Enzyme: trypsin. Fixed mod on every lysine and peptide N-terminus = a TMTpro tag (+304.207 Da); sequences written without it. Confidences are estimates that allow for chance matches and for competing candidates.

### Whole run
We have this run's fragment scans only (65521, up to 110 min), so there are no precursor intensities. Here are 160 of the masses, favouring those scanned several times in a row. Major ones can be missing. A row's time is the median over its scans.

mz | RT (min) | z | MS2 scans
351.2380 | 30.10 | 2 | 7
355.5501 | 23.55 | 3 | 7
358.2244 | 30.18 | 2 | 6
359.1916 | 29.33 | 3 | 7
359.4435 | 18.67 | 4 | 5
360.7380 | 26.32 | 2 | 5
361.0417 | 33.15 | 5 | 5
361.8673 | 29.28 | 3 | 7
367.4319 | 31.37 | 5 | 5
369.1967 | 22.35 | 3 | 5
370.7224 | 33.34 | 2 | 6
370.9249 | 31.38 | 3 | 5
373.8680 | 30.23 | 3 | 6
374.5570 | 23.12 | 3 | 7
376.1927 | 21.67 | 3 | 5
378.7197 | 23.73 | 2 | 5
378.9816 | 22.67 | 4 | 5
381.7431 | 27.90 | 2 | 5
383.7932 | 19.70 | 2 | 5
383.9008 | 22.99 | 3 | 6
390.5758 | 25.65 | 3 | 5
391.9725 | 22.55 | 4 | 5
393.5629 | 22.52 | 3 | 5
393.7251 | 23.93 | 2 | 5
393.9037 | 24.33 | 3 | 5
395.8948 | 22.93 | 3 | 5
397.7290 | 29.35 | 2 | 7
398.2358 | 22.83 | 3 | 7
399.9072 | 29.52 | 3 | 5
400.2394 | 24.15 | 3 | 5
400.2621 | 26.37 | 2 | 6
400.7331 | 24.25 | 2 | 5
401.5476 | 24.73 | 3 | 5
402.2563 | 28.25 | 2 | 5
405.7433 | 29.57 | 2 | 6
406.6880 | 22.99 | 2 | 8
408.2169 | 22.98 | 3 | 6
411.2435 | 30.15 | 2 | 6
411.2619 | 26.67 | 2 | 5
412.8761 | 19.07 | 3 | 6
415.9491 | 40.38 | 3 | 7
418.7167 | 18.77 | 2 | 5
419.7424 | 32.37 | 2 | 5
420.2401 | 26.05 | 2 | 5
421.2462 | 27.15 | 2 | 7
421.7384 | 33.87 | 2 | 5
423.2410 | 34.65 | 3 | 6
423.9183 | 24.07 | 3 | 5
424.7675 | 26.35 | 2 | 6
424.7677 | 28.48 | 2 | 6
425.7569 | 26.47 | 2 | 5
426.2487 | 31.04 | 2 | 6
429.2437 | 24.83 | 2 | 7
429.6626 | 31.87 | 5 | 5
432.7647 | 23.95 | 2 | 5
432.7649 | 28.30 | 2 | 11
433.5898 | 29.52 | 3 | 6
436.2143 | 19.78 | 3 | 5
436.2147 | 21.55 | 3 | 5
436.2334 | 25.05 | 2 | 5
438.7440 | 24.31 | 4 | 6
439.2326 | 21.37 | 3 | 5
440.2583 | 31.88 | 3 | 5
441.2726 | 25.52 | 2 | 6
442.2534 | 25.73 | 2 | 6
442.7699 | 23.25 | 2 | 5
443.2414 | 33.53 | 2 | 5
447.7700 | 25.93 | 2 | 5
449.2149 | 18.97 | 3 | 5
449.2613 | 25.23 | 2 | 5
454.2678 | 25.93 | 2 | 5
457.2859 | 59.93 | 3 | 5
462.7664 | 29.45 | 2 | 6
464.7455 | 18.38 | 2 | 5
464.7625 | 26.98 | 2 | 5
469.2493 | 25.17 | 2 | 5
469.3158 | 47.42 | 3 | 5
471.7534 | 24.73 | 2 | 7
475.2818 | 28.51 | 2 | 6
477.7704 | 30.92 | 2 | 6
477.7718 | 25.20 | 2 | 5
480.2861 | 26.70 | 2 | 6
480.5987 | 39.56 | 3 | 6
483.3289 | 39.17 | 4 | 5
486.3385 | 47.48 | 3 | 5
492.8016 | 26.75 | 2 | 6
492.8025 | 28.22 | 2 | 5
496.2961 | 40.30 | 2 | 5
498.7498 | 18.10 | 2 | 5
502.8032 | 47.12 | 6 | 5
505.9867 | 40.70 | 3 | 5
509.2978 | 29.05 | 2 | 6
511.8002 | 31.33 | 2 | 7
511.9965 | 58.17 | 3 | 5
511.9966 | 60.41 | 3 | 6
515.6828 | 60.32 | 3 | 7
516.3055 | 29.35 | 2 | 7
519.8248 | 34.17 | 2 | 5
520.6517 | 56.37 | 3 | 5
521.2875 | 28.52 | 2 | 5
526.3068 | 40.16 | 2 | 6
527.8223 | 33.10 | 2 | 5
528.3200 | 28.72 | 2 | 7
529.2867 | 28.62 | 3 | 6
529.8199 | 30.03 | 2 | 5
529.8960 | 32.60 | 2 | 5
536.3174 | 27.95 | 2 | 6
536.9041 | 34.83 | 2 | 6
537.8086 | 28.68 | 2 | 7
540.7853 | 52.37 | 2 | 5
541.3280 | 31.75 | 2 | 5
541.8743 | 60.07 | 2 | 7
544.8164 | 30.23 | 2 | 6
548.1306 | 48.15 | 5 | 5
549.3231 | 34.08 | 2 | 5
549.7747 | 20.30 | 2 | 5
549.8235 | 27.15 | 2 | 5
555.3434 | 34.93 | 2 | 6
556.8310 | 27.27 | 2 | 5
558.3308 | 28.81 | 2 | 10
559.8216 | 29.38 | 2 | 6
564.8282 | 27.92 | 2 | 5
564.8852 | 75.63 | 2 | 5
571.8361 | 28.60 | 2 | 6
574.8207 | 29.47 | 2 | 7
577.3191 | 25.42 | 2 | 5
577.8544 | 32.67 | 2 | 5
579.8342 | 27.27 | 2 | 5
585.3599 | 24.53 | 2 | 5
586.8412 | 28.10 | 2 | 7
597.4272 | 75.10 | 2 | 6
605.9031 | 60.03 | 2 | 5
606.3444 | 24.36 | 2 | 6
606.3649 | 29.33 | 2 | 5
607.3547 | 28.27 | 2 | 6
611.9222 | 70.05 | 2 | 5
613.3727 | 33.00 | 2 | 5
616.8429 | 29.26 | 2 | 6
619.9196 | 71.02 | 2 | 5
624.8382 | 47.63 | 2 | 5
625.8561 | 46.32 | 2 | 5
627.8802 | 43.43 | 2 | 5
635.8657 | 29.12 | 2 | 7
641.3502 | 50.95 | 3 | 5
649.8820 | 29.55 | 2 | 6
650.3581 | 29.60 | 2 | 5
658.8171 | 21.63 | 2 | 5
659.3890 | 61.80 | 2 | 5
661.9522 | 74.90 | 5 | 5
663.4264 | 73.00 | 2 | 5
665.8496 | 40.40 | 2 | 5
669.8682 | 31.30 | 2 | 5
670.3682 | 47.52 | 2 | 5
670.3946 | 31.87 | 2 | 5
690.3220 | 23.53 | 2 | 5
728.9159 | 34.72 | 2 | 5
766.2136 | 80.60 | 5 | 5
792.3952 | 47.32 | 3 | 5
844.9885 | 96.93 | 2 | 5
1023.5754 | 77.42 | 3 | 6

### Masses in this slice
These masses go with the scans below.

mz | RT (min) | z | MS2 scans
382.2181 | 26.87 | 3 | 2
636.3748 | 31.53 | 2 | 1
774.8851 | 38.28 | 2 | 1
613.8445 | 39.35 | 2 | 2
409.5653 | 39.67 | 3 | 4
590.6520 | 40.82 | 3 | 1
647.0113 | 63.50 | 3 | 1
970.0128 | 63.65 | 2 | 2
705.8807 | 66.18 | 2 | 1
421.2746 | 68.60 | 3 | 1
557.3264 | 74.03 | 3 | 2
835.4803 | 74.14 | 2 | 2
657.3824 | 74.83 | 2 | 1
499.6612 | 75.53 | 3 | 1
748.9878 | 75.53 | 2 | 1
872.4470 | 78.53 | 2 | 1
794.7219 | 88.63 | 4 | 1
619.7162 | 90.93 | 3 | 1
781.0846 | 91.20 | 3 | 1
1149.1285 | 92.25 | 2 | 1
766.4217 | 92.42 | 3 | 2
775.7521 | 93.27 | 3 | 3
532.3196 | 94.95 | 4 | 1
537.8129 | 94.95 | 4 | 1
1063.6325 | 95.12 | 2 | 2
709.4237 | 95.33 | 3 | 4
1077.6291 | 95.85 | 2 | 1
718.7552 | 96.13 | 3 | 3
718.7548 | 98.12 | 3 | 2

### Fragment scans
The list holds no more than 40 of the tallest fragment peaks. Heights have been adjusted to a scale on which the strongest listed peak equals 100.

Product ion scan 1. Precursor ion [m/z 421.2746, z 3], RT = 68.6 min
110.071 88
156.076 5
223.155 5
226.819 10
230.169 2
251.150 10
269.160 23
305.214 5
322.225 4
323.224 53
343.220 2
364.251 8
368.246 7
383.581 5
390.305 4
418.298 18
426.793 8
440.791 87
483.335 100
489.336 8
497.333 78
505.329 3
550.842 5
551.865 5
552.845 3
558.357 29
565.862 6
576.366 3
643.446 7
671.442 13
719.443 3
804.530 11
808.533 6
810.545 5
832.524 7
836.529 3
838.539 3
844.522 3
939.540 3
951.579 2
Matches: not identified

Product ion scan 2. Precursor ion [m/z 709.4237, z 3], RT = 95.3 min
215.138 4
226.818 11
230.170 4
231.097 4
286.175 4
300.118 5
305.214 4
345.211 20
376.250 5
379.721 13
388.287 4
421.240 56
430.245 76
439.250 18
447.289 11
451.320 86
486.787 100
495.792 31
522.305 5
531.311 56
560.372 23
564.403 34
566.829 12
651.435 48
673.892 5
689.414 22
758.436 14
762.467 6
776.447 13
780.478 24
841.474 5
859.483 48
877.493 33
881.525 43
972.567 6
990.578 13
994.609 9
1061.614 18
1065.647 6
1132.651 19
Matches:
  AALESTLAAITESLK (confidence 0.99)
Peaks accounted for:
215.138: internal TL
231.097: internal TE
286.175: internal TLA
305.214: cleaved tag
376.250: b_1
447.289: b_2
451.320: y_1
560.372: b_3
564.403: y_2
651.435: y_3
689.414: b_4
758.436: b_5-18
762.467: y_4-18
776.447: b_5
780.478: y_4
859.483: b_6-18
877.493: b_6
881.525: y_5
972.567: b_7-18
990.578: b_7
994.609: y_6
1061.614: b_8
1065.647: y_7
1132.651: b_9

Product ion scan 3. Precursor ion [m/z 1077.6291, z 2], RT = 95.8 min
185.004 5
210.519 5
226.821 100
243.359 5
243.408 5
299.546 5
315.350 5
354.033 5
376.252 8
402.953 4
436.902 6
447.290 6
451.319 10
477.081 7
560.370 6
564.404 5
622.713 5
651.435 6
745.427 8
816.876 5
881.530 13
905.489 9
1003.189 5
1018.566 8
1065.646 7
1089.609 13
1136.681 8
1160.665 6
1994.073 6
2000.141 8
Against scan 2, this peptide measures about 27.99 Da heavier. The peaks in common include scan 2's b_1, b_2, b_3, y_1, y_2, y_3, y_5 and y_7. Moved by the same mass: scan 2's b_6 to 905.489, b_7 to 1018.566, b_8 to 1089.609.
Matches:
  AALES[+27.9949]TLAAITESLK (confidence 0.55)
  AALEST[+27.9949]LAAITESLK (confidence 0.35)
The doubt is over which residue is modified.
Peaks accounted for (best match):
376.252: b_1
447.290: b_2
451.319: y_1
560.370: b_3
564.404: y_2
651.435: y_3
881.530: y_5
905.489: b_6
1018.566: b_7
1065.646: y_7
1089.609: b_8
1136.681: y_8

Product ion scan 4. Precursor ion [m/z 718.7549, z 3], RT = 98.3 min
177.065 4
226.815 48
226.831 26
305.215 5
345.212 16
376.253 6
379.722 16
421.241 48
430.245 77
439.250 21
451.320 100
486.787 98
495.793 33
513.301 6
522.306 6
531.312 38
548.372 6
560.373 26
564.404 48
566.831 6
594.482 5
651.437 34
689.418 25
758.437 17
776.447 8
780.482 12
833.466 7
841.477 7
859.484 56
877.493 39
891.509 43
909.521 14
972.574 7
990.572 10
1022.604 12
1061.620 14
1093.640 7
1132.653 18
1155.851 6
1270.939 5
Compared with scan 2, this peptide measures about 27.99 Da heavier. The peaks in common include scan 2's b_6, b_7, b_8, b_9, y_1, y_2, y_3 and y_4. Moved by the same mass: that scan's y_5 to 909.521, y_6 to 1022.604, y_7 to 1093.640.
Matches:
  AALESTLAAIT[+27.9949]ESLK (confidence 0.90)
Peaks accounted for:
305.215: cleaved tag
376.253: b_1
451.320: y_1
560.373: b_3
564.404: y_2
651.437: y_3
689.418: b_4
758.437: b_5-18
776.447: b_5
780.482: y_4
859.484: b_6-18
877.493: b_6
891.509: y_5-18
909.521: y_5
972.574: b_7-18
990.572: b_7
1022.604: y_6
1061.620: b_8
1093.640: y_7
1132.653: b_9

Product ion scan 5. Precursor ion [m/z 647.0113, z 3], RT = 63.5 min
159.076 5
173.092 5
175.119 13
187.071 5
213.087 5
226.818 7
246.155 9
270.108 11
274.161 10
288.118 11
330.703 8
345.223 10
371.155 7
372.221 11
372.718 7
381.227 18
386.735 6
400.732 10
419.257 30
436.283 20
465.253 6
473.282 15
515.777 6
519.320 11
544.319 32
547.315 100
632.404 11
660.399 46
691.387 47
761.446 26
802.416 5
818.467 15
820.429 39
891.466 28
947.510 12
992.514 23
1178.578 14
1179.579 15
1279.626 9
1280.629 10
Matches:
  NQLTGETAEFAQVAR (confidence 0.99)
Peaks accounted for:
159.076: internal TG
173.092: internal TA
175.119: y_1
187.071: internal GE
246.155: y_2
270.108: internal TGE-18
288.118: internal TGE
345.223: y_3
419.257: b_1
473.282: y_4
519.320: a_2
544.319: y_5
547.315: b_2
632.404: a_3
660.399: b_3
691.387: y_6
761.446: b_4
802.416: y_7-18
818.467: b_5
820.429: y_7
891.466: y_8
947.510: b_6
992.514: y_9
1178.578: y_11
1179.579: y_11 iso1
1279.626: y_12
1280.629: y_12 iso1

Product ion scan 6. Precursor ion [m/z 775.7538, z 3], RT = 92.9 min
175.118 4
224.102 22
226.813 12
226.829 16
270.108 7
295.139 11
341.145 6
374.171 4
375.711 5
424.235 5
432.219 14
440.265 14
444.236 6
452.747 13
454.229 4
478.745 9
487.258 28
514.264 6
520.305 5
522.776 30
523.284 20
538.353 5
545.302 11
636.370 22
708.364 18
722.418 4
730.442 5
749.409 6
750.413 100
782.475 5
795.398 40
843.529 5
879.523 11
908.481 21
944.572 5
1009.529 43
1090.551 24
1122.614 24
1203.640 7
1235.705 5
Matches:
  SMLNPGS[+27.9949]ALLTLSYLGAER (confidence 0.85)
Peaks accounted for:
175.118: y_1
270.108: internal PGS[+27.9949]
341.145: internal PGS[+27.9949]A
432.219: y_4
454.229: internal PGS[+27.9949]AL
523.284: b_2
545.302: y_5
636.370: b_3
708.364: y_6
722.418: a_4
750.413: b_4
795.398: y_7
908.481: y_8
1009.529: y_9
1090.551: b_8
1122.614: y_10
1203.640: b_9
1235.705: y_11

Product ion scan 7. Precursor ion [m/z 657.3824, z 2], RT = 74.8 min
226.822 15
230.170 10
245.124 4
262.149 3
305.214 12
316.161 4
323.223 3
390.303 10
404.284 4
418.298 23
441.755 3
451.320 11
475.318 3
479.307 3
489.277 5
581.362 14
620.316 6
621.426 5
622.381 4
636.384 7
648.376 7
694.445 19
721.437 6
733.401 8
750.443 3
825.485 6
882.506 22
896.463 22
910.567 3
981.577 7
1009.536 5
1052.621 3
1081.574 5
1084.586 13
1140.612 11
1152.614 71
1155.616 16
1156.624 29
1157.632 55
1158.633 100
Matches:
  LYLMGVASR (confidence 0.99)
Peaks accounted for:
245.124: y_2-17
262.149: y_2
305.214: cleaved tag
316.161: y_3-17
390.303: a_1
418.298: b_1
489.277: y_5
581.362: b_2
620.316: y_6
648.376: precursor-18^2
694.445: b_3
733.401: y_7
825.485: b_4
882.506: b_5
896.463: y_8
981.577: b_6
1052.621: b_7

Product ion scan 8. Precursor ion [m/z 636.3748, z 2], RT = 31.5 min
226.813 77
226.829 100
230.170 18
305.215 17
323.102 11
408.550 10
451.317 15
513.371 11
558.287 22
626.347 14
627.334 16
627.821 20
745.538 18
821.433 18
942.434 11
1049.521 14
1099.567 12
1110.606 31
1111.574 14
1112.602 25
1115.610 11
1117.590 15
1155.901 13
Matches: no peptide assigned

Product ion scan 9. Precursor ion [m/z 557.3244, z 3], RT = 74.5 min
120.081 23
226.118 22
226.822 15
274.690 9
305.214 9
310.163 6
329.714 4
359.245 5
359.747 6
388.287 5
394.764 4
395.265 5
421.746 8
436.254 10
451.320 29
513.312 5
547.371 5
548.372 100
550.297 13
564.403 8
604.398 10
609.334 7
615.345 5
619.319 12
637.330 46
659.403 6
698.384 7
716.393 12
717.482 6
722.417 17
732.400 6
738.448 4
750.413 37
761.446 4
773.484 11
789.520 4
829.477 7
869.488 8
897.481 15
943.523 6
Matches:
  MNSLFPQPK (confidence 0.99)
Peaks accounted for:
120.081: immonium F
226.118: internal PQ
274.690: y_2^2
305.214: cleaved tag
436.254: b_1
451.320: y_1
548.372: y_2
550.297: b_2
609.334: a_3
619.319: b_3-18
637.330: b_3
659.403: y_3-17
722.417: a_4
732.400: b_4-18
750.413: b_4
773.484: y_4
869.488: a_5
897.481: b_5

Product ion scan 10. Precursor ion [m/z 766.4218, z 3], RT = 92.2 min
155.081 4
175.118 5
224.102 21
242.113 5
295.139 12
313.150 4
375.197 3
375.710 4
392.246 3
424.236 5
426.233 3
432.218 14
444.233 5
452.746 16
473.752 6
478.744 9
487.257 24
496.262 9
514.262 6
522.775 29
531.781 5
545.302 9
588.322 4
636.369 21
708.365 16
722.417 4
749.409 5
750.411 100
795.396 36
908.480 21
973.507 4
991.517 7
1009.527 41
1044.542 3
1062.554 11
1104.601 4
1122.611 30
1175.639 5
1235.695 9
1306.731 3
Against scan 6, the neutral mass is about 28.00 Da lighter. Recurring here: that scan's y_4, y_5, y_6, y_7, y_8, y_9, y_10 and y_11. Moved by the same mass: scan 6's b_8 to 1062.554, b_9 to 1175.639.
Matches:
  SMLNPGSALLTLSYLGAER (confidence 0.99)
Peaks accounted for:
155.081: internal PG
175.118: y_1
224.102: internal PGS-18
242.113: internal PGS
313.150: internal PGSA
375.197: y_3
392.246: b_1
426.233: internal PGSAL
432.218: y_4
496.262: y_9-18^2
545.302: y_5
636.369: b_3
708.365: y_6
722.417: a_4
750.411: b_4
795.396: y_7
908.480: y_8
973.507: b_7-18
991.517: b_7
1009.527: y_9
1044.542: b_8-18
1062.554: b_8
1104.601: y_10-18
1122.611: y_10
1175.639: b_9
1235.695: y_11
1306.731: y_12

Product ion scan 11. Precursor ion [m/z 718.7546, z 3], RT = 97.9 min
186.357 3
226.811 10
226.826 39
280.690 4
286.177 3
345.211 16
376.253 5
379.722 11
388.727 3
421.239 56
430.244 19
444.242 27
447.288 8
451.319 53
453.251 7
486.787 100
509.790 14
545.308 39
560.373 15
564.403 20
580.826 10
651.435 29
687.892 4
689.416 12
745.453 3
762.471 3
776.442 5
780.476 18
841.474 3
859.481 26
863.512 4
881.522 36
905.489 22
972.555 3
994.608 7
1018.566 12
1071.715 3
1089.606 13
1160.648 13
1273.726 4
The same precursor as scan 4 and at about the same time. A modification may sit on another residue here, which would move the fragments between the two sites. Shared peaks include scan 4's b_1, b_3, b_4, b_5, y_1, y_2, y_3 and y_4.
Matches:
  AALEST[+27.9949]LAAITESLK (confidence 0.90)
Peaks accounted for:
286.177: internal AIT
376.253: b_1
447.288: b_2
451.319: y_1
560.373: b_3
564.403: y_2
651.435: y_3
689.416: b_4
762.471: y_4-18
776.442: b_5
780.476: y_4
863.512: y_5-18
881.522: y_5
905.489: b_6
994.608: y_6
1018.566: b_7
1089.606: b_8
1160.648: b_9
1273.726: b_10

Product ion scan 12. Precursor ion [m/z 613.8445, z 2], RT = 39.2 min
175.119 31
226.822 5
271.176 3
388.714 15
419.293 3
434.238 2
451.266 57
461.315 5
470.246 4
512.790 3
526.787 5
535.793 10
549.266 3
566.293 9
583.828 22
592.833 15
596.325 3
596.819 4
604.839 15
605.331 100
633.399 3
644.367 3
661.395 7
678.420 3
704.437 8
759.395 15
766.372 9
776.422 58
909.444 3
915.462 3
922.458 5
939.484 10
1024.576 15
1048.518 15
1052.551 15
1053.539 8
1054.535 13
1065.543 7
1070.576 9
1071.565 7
Matches:
  RAEDYLR (confidence 0.95)
Peaks accounted for:
175.119: y_1
271.176: y_2-17
388.714: b_4^2
434.238: y_3-17
451.266: y_3
461.315: b_1
470.246: b_5^2
526.787: b_6^2
549.266: y_4-17
566.293: y_4
604.839: precursor-18^2
605.331: precursor-17^2
633.399: a_3
644.367: b_3-17
661.395: b_3
759.395: b_4-17
766.372: y_6
776.422: b_4
922.458: b_5-17
939.484: b_5

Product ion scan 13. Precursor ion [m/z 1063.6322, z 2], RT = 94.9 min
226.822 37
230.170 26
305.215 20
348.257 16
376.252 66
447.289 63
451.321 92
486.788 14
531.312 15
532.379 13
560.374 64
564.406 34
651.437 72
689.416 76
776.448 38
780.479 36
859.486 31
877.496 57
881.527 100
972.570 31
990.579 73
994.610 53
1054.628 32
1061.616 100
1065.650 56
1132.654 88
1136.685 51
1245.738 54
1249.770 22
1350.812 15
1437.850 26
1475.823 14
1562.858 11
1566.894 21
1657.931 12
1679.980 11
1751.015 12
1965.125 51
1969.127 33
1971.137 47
The same neutral mass as scan 2, in a different charge state and at about the same time. Recurring here: scan 2's b_9, y_1, y_2, y_3, y_4, y_5, y_6 and y_7.
Matches:
  AALESTLAAITESLK (confidence 0.99)
Peaks accounted for:
305.215: cleaved tag
348.257: a_1
376.252: b_1
447.289: b_2
451.321: y_1
532.379: a_3
560.374: b_3
564.406: y_2
651.437: y_3
689.416: b_4
776.448: b_5
780.479: y_4
859.486: b_6-18
877.496: b_6
881.527: y_5
972.570: b_7-18
990.579: b_7
994.610: y_6
1054.628: precursor-18^2
1061.616: b_8
1065.650: y_7
1132.654: b_9
1136.685: y_8
1245.738: b_10
1249.770: y_9
1350.812: y_10
1437.850: y_11
1475.823: b_12
1562.858: b_13
1566.894: y_12
1657.931: b_14-18
1679.980: y_13
1751.015: y_14

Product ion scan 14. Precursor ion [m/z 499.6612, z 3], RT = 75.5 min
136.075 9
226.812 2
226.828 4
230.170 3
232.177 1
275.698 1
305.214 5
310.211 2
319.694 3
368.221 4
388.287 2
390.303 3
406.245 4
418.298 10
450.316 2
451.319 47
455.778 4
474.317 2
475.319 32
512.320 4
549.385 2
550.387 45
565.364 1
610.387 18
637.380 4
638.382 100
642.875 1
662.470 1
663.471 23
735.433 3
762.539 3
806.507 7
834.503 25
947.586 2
Matches:
  IGYPVIVK (confidence 0.99)
Peaks accounted for:
136.075: immonium Y
275.698: y_2^2
305.214: cleaved tag
310.211: internal PVI
390.303: a_1
418.298: b_1
451.319: y_1
475.319: b_2
550.387: y_2
610.387: a_3
638.382: b_3
663.471: y_3
735.433: b_4
762.539: y_4
806.507: a_5
834.503: b_5
947.586: b_6

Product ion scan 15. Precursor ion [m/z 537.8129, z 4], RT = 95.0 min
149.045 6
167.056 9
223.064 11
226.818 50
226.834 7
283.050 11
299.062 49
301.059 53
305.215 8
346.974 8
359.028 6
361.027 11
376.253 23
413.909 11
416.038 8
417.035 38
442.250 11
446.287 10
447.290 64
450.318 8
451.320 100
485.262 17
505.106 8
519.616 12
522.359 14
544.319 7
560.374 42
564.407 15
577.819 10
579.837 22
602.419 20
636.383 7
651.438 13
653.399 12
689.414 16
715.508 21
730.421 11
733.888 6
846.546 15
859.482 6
Against scan 13, this peptide measures about 21.97 Da heavier. The peaks in common include scan 13's b_1, b_2, b_3, b_4, y_1, y_2 and y_3.
Matches:
  AALESTLAAITESLK, carrying a sodium ion in place of a proton (+21.982 Da) at an undetermined site (confidence 0.90)
Peaks accounted for:
305.215: cleaved tag
376.253: b_1
447.290: b_2
451.320: y_1
544.319: y_7^2
560.374: b_3
564.407: y_2
579.837: y_8^2
636.383: y_9^2
651.438: y_3
689.414: b_4
730.421: y_11^2
859.482: b_6-18

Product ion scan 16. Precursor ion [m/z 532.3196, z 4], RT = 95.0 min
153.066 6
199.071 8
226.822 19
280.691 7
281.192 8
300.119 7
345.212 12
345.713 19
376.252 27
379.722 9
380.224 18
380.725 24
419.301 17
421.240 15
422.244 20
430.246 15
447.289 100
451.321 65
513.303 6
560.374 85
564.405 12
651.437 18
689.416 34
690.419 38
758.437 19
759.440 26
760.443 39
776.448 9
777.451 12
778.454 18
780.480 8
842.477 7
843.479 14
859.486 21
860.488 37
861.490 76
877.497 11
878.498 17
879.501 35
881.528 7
Same neutral mass as scan 2, at another charge and at about the same time. Recurring here: scan 2's b_4, b_5, b_6, y_1, y_2, y_3, y_4 and y_5.
Matches:
  AALESTLAAITESLK (confidence 0.99)
Peaks accounted for:
376.252: b_1
447.289: b_2
451.321: y_1
560.374: b_3
564.405: y_2
651.437: y_3
689.416: b_4
758.437: b_5-18
776.448: b_5
780.480: y_4
859.486: b_6-18
877.497: b_6
881.528: y_5

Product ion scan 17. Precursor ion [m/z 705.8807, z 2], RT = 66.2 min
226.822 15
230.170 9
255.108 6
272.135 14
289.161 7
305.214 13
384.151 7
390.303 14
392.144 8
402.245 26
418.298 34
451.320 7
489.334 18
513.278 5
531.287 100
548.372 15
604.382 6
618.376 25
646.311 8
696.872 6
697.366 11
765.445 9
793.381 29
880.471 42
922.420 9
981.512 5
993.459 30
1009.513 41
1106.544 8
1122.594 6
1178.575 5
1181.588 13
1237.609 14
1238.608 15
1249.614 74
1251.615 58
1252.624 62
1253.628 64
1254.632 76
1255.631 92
Matches:
  LAEFDEINR (confidence 0.99)
Peaks accounted for:
272.135: y_2-17
289.161: y_2
305.214: cleaved tag
390.303: a_1
392.144: internal EFD
402.245: y_3
418.298: b_1
489.334: b_2
513.278: y_4-18
531.287: y_4
618.376: b_3
646.311: y_5
696.872: precursor-18^2
697.366: precursor-17^2
765.445: b_4
793.381: y_6
880.471: b_5
922.420: y_7
981.512: a_6
993.459: y_8
1009.513: b_6
1122.594: b_7

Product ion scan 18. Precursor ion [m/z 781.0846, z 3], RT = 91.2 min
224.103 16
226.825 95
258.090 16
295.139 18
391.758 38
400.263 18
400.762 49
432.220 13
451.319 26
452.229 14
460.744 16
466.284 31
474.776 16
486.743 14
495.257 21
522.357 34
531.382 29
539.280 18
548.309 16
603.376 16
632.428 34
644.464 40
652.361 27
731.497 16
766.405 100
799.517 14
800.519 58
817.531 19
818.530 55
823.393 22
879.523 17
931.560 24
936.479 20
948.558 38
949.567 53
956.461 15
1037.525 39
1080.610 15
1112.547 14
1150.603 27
Matches:
  SM[+15.9949]LNPGSALLTLS[+27.9949]YLGAER (confidence 0.40)
Peaks accounted for:
432.220: y_4
539.280: b_2
652.361: b_3
766.405: b_4
823.393: y_7
936.479: y_8
1037.525: y_9
1150.603: y_10

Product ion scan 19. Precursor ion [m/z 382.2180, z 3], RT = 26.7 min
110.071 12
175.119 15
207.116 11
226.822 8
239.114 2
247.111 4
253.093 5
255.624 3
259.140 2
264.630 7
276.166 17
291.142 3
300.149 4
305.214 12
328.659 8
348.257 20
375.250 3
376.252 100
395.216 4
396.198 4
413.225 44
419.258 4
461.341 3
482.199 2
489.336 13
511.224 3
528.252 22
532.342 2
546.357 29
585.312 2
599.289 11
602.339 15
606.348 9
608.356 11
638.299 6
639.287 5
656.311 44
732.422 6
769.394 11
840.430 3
Matches:
  AIGADHTR (confidence 0.99)
Peaks accounted for:
110.071: immonium H
175.119: y_1
207.116: y_3^2
239.114: internal HT
253.093: internal DH
255.624: y_4-18^2
259.140: y_2-17
264.630: y_4^2
276.166: y_2
291.142: y_5-18^2
300.149: y_5^2
305.214: cleaved tag
328.659: y_6^2
348.257: a_1
376.252: b_1
395.216: y_3-18
396.198: y_3-17
413.225: y_3
461.341: a_2
489.336: b_2
511.224: y_4-17
528.252: y_4
546.357: b_3
599.289: y_5
638.299: y_6-18
639.287: y_6-17
656.311: y_6
732.422: b_5
769.394: y_7

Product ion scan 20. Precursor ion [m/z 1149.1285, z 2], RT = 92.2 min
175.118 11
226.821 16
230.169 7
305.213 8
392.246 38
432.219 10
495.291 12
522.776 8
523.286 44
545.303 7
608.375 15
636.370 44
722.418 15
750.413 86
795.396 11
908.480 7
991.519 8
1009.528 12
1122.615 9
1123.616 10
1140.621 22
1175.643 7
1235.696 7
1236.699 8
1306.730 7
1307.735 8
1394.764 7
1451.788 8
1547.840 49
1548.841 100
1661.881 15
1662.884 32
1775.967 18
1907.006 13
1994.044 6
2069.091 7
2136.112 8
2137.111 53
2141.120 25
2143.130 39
The same neutral mass as scan 10, at another charge and at about the same time. Recurring here: that scan's y_4, y_5, y_7, y_8, y_9, y_10, y_11 and y_12.
Matches:
  SMLNPGSALLTLSYLGAER (confidence 0.99)
Peaks accounted for:
175.118: y_1
305.213: cleaved tag
392.246: b_1
432.219: y_4
495.291: a_2
523.286: b_2
545.303: y_5
608.375: a_3
636.370: b_3
722.418: a_4
750.413: b_4
795.396: y_7
908.480: y_8
991.519: b_7
1009.528: y_9
1122.615: y_10
1123.616: y_10 iso1
1140.621: precursor-17^2
1175.643: b_9
1235.696: y_11
1236.699: y_11 iso1
1306.730: y_12
1307.735: y_12 iso1
1547.840: y_15
1661.881: y_16

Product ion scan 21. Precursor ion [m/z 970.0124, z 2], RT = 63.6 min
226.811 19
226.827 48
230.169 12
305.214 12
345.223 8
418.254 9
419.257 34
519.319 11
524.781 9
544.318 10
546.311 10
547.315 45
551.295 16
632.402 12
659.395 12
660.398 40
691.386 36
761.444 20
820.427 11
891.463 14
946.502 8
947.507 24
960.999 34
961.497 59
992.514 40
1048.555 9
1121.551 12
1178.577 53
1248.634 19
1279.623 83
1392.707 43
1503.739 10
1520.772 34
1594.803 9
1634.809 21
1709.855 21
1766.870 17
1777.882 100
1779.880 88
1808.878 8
Same neutral mass as scan 5, in a different charge state and at about the same time. Recurring here: scan 5's y_3, y_5, y_6, y_7, y_8, y_9, y_11 and y_12.
Matches:
  NQLTGETAEFAQVAR (confidence 0.99)
Peaks accounted for:
305.214: cleaved tag
345.223: y_3
419.257: b_1
519.319: a_2
544.318: y_5
547.315: b_2
632.402: a_3
660.398: b_3
691.386: y_6
761.444: b_4
820.427: y_7
891.463: y_8
947.507: b_6
960.999: precursor-18^2
961.497: precursor-17^2
992.514: y_9
1048.555: b_7
1121.551: y_10
1178.577: y_11
1248.634: b_9
1279.623: y_12
1392.707: y_13
1503.739: y_14-17
1520.772: y_14
1594.803: b_12

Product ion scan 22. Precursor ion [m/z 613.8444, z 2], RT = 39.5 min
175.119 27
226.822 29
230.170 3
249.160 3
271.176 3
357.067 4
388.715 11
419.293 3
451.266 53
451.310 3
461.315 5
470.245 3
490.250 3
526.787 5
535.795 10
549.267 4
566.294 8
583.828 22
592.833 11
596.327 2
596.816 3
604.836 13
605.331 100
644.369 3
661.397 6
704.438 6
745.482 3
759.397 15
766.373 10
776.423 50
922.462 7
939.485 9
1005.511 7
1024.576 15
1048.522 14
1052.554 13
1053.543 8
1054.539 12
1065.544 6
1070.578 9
The same precursor as scan 12 and at about the same time. Shared peaks include scan 12's b_4^2, b_5, b_5^2, b_6^2, y_1, y_3, y_4 and y_6.
Matches:
  RAEDYLR (confidence 0.98)
Peaks accounted for:
175.119: y_1
271.176: y_2-17
388.715: b_4^2
451.266: y_3
461.315: b_1
470.245: b_5^2
526.787: b_6^2
549.267: y_4-17
566.294: y_4
604.836: precursor-18^2
605.331: precursor-17^2
644.369: b_3-17
661.397: b_3
759.397: b_4-17
766.373: y_6
776.423: b_4
922.462: b_5-17
939.485: b_5

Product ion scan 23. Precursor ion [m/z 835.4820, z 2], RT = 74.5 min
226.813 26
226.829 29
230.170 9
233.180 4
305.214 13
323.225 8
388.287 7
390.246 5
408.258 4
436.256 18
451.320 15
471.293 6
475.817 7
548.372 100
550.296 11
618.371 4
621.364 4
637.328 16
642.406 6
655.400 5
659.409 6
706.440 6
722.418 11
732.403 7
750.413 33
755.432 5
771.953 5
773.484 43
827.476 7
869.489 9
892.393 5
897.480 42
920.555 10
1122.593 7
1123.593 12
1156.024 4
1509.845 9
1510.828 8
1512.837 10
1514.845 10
The same neutral mass as scan 9, at another charge and at about the same time. Recurring here: scan 9's b_1, b_2, b_3, b_4, b_5, y_1, y_2 and y_4.
Matches:
  MNSLFPQPK (confidence 0.99)
Peaks accounted for:
305.214: cleaved tag
408.258: a_1
436.256: b_1
451.320: y_1
548.372: y_2
550.296: b_2
637.328: b_3
659.409: y_3-17
722.418: a_4
732.403: b_4-18
750.413: b_4
773.484: y_4
869.489: a_5
897.480: b_5
920.555: y_5
1122.593: b_7

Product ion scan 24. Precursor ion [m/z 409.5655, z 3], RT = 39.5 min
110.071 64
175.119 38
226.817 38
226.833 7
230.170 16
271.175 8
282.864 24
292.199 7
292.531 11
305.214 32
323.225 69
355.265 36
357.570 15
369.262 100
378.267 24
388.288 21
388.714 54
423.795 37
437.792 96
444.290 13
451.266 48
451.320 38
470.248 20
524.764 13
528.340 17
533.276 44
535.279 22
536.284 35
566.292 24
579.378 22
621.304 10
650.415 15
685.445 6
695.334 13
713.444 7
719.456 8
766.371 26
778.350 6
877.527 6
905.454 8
Same neutral mass as scan 12, at another charge and at about the same time. Shared peaks include that scan's b_4^2, b_5^2, y_1, y_3, y_4 and y_6.
Matches:
  RAEDYLR (confidence 0.99)
Peaks accounted for:
175.119: y_1
271.175: y_2-17
305.214: cleaved tag
388.714: b_4^2
451.266: y_3
470.248: b_5^2
566.292: y_4
695.334: y_5
766.371: y_6

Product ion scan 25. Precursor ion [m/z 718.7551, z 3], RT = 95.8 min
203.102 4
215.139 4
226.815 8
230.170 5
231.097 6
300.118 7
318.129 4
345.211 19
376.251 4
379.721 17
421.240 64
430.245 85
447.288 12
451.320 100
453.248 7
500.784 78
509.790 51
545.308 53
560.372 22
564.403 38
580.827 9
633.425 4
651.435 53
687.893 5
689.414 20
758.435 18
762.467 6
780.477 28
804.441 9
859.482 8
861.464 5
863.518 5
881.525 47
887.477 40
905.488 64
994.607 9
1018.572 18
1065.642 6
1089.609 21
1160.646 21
Matches:
  AALES[+27.9949]TLAAITESLK (confidence 0.45)
  AALEST[+27.9949]LAAITESLK (confidence 0.45)
The doubt is over which residue is modified.
Peaks accounted for (best match):
203.102: internal TE-28
215.139: internal TL
231.097: internal TE
300.118: internal TES-18
318.129: internal TES
376.251: b_1
447.288: b_2
451.320: y_1
560.372: b_3
564.403: y_2
633.425: y_3-18
651.435: y_3
689.414: b_4
762.467: y_4-18
780.477: y_4
804.441: b_5
863.518: y_5-18
881.525: y_5
887.477: b_6-18
905.488: b_6
994.607: y_6
1018.572: b_7
1065.642: y_7
1089.609: b_8
1160.646: b_9

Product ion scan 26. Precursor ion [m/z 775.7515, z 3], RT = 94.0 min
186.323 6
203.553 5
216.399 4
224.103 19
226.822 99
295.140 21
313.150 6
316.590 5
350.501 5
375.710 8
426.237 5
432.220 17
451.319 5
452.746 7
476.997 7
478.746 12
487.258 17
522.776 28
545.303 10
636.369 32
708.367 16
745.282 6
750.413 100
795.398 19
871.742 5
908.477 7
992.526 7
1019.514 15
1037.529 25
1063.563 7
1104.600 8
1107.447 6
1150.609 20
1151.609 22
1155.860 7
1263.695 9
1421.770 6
Same precursor as scan 6. A modification may sit on another residue here, which would move the fragments between the two sites. Recurring here: that scan's b_3, b_4, y_4, y_5, y_6, y_7 and y_8.
Matches:
  SMLNPGSALLT[+27.9949]LSYLGAER (confidence 0.90)
Peaks accounted for:
313.150: internal PGSA
426.237: internal PGSAL
432.220: y_4
545.303: y_5
636.369: b_3
708.367: y_6
750.413: b_4
795.398: y_7
908.477: y_8
1019.514: y_9-18
1037.529: y_9
1150.609: y_10
1151.609: y_10 iso1
1263.695: y_11
1421.770: y_13

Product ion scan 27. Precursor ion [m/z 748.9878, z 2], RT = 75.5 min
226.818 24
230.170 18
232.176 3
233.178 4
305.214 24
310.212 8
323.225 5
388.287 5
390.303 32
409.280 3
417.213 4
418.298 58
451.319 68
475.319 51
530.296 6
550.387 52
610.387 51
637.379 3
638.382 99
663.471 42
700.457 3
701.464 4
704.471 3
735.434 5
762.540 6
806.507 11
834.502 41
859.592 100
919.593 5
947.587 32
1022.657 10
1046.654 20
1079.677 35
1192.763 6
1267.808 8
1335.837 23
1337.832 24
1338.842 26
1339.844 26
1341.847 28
Same neutral mass as scan 14, at another charge and at about the same time. The peaks in common include that scan's b_3, b_4, b_5, b_6, y_1, y_2, y_3 and y_4.
Matches:
  IGYPVIVK (confidence 0.99)
Peaks accounted for:
305.214: cleaved tag
310.212: internal PVI
390.303: a_1
409.280: internal PVIV
417.213: internal GYPV
418.298: b_1
451.319: y_1
475.319: b_2
550.387: y_2
610.387: a_3
638.382: b_3
663.471: y_3
735.434: b_4
762.540: y_4
806.507: a_5
834.502: b_5
859.592: y_5
919.593: a_6
947.587: b_6
1022.657: y_6
1046.654: b_7
1079.677: y_7

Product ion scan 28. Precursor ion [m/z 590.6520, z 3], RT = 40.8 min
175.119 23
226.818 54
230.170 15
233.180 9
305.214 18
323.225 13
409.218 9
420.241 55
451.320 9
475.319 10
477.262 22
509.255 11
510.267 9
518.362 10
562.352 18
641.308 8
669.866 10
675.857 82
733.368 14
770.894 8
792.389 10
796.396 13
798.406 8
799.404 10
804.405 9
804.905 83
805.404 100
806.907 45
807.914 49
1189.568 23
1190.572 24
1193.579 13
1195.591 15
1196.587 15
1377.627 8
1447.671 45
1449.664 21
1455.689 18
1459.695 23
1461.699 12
Matches:
  N[+0.9840]GWENKQER (confidence 0.99)
Peaks accounted for:
175.119: y_1
305.214: cleaved tag
420.241: b_1
477.262: b_2
669.866: b_6^2
675.857: y_8^2
792.389: b_4

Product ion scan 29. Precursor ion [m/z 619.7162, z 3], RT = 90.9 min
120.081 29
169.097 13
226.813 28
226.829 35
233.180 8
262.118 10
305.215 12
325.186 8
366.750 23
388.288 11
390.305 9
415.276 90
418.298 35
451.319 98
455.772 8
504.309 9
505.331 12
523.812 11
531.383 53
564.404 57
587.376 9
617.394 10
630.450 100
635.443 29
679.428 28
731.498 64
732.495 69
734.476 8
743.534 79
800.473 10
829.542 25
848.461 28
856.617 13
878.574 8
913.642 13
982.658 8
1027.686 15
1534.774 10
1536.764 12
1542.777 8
Matches:
  LSLIFNSVDIK (confidence 0.99)
Peaks accounted for:
120.081: immonium F
305.215: cleaved tag
390.305: a_1
418.298: b_1
451.319: y_1
505.331: b_2
564.404: y_2
679.428: y_3
731.498: b_4
878.574: b_5
Another precursor seems to contribute: LLVILGNPPALK/3 at m/z 619.42, with b_2 531.383, b_3 630.450, y_3 635.443, y_4 732.495, b_4 743.534, y_5 829.542, b_5 856.617, b_6 913.642, b_7 1027.686

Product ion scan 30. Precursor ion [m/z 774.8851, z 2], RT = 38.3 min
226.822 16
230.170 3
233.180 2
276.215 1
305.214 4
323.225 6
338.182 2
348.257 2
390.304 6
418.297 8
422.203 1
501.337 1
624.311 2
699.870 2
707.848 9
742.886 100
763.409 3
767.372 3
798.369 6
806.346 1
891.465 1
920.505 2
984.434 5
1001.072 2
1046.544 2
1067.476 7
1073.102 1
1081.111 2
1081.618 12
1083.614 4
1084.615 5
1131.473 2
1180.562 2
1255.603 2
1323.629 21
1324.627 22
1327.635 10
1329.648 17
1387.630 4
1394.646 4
Matches:
  LM[+15.9949]GESSGQTYR (confidence 0.90)
Peaks accounted for:
305.214: cleaved tag
338.182: y_2
390.304: a_1
418.297: b_1
422.203: y_3-17
501.337: b_2-64
624.311: y_5
742.886: precursor-64^2
798.369: y_7
984.434: y_9
1046.544: b_8-64
1067.476: y_10-64
1131.473: y_10

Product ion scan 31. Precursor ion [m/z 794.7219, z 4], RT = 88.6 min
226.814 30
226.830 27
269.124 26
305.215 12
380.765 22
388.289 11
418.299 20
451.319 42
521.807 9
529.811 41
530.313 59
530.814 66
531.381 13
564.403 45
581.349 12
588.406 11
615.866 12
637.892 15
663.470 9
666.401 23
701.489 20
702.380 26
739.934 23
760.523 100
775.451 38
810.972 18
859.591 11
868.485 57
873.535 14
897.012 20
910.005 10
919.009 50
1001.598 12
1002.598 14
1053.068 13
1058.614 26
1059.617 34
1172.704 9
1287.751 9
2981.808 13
Matches:
  KYFNLGFAADTPNGLVVPVIK (confidence 0.50)
  KYFNIGFAADTPNGLVVPVIK (confidence 0.50)
These differ only by I and L, which have the same mass.
Peaks accounted for (best match):
269.124: internal PNG
305.215: cleaved tag
380.765: y_4^2
451.319: y_1
564.403: y_2
581.349: b_4^2
637.892: b_5^2
663.470: y_3
666.401: b_6^2
739.934: b_7^2
760.523: y_4
775.451: b_8^2
810.972: b_9^2
859.591: y_5
868.485: b_10^2
910.005: b_11-18^2
919.009: b_11^2
1053.068: b_14^2

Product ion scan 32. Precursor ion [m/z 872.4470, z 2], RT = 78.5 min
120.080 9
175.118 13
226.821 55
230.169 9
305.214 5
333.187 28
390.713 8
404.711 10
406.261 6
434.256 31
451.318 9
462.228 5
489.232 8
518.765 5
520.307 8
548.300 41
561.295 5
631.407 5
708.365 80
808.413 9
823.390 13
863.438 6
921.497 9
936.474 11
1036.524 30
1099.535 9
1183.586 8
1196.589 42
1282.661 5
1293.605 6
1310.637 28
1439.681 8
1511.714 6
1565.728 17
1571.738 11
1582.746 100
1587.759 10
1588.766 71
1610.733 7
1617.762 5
Matches:
  ENPYLDFVESAR (confidence 0.99)
Peaks accounted for:
120.080: immonium F
175.118: y_1
305.214: cleaved tag
333.187: y_3
406.261: a_1
434.256: b_1
462.228: y_4
489.232: internal PYLD
520.307: a_2
548.300: b_2
561.295: y_5
708.365: y_6
808.413: b_4
823.390: y_7
863.438: precursor-18^2
921.497: b_5
936.474: y_8
1036.524: b_6
1099.535: y_9
1183.586: b_7
1196.589: y_10
1282.661: b_8
1293.605: y_11-17
1310.637: y_11

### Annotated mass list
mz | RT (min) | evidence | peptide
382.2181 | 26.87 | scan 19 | AIGADHTR
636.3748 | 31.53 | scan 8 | unknown
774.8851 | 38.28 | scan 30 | LM[+15.9949]GESSGQTYR
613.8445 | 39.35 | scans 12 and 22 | RAEDYLR
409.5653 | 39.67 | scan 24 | RAEDYLR
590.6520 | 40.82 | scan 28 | N[+0.9840]GWENKQER
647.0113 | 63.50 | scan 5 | NQLTGETAEFAQVAR
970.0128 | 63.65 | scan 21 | NQLTGETAEFAQVAR
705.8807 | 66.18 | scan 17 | LAEFDEINR
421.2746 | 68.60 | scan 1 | unknown
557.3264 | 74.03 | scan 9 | MNSLFPQPK
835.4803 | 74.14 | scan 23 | MNSLFPQPK
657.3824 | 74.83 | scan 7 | LYLMGVASR
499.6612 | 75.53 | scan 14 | IGYPVIVK
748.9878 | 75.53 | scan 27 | IGYPVIVK
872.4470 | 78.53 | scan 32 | ENPYLDFVESAR
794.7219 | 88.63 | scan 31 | KYFNLGFAADTPNGLVVPVIK (I or L uncertain)
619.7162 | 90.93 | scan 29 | LSLIFNSVDIK
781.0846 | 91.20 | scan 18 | SM[+15.9949]LNPGSALLTLS[+27.9949]YLGAER (only a guess)
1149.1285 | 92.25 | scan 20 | SMLNPGSALLTLSYLGAER
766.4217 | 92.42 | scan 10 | SMLNPGSALLTLSYLGAER
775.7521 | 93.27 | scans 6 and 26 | SMLNPGSALLT[+27.9949]LSYLGAER
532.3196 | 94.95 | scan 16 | AALESTLAAITESLK
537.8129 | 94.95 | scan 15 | AALESTLAAITESLK with a sodium ion in place of a proton (+21.982 Da); the site is not settled
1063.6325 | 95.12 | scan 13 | AALESTLAAITESLK
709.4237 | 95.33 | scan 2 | AALESTLAAITESLK
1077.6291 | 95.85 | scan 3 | AALES[+27.9949]TLAAITESLK (site uncertain)
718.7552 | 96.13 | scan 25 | AALES[+27.9949]TLAAITESLK (site uncertain)
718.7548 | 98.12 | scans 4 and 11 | AALESTLAAIT[+27.9949]ESLK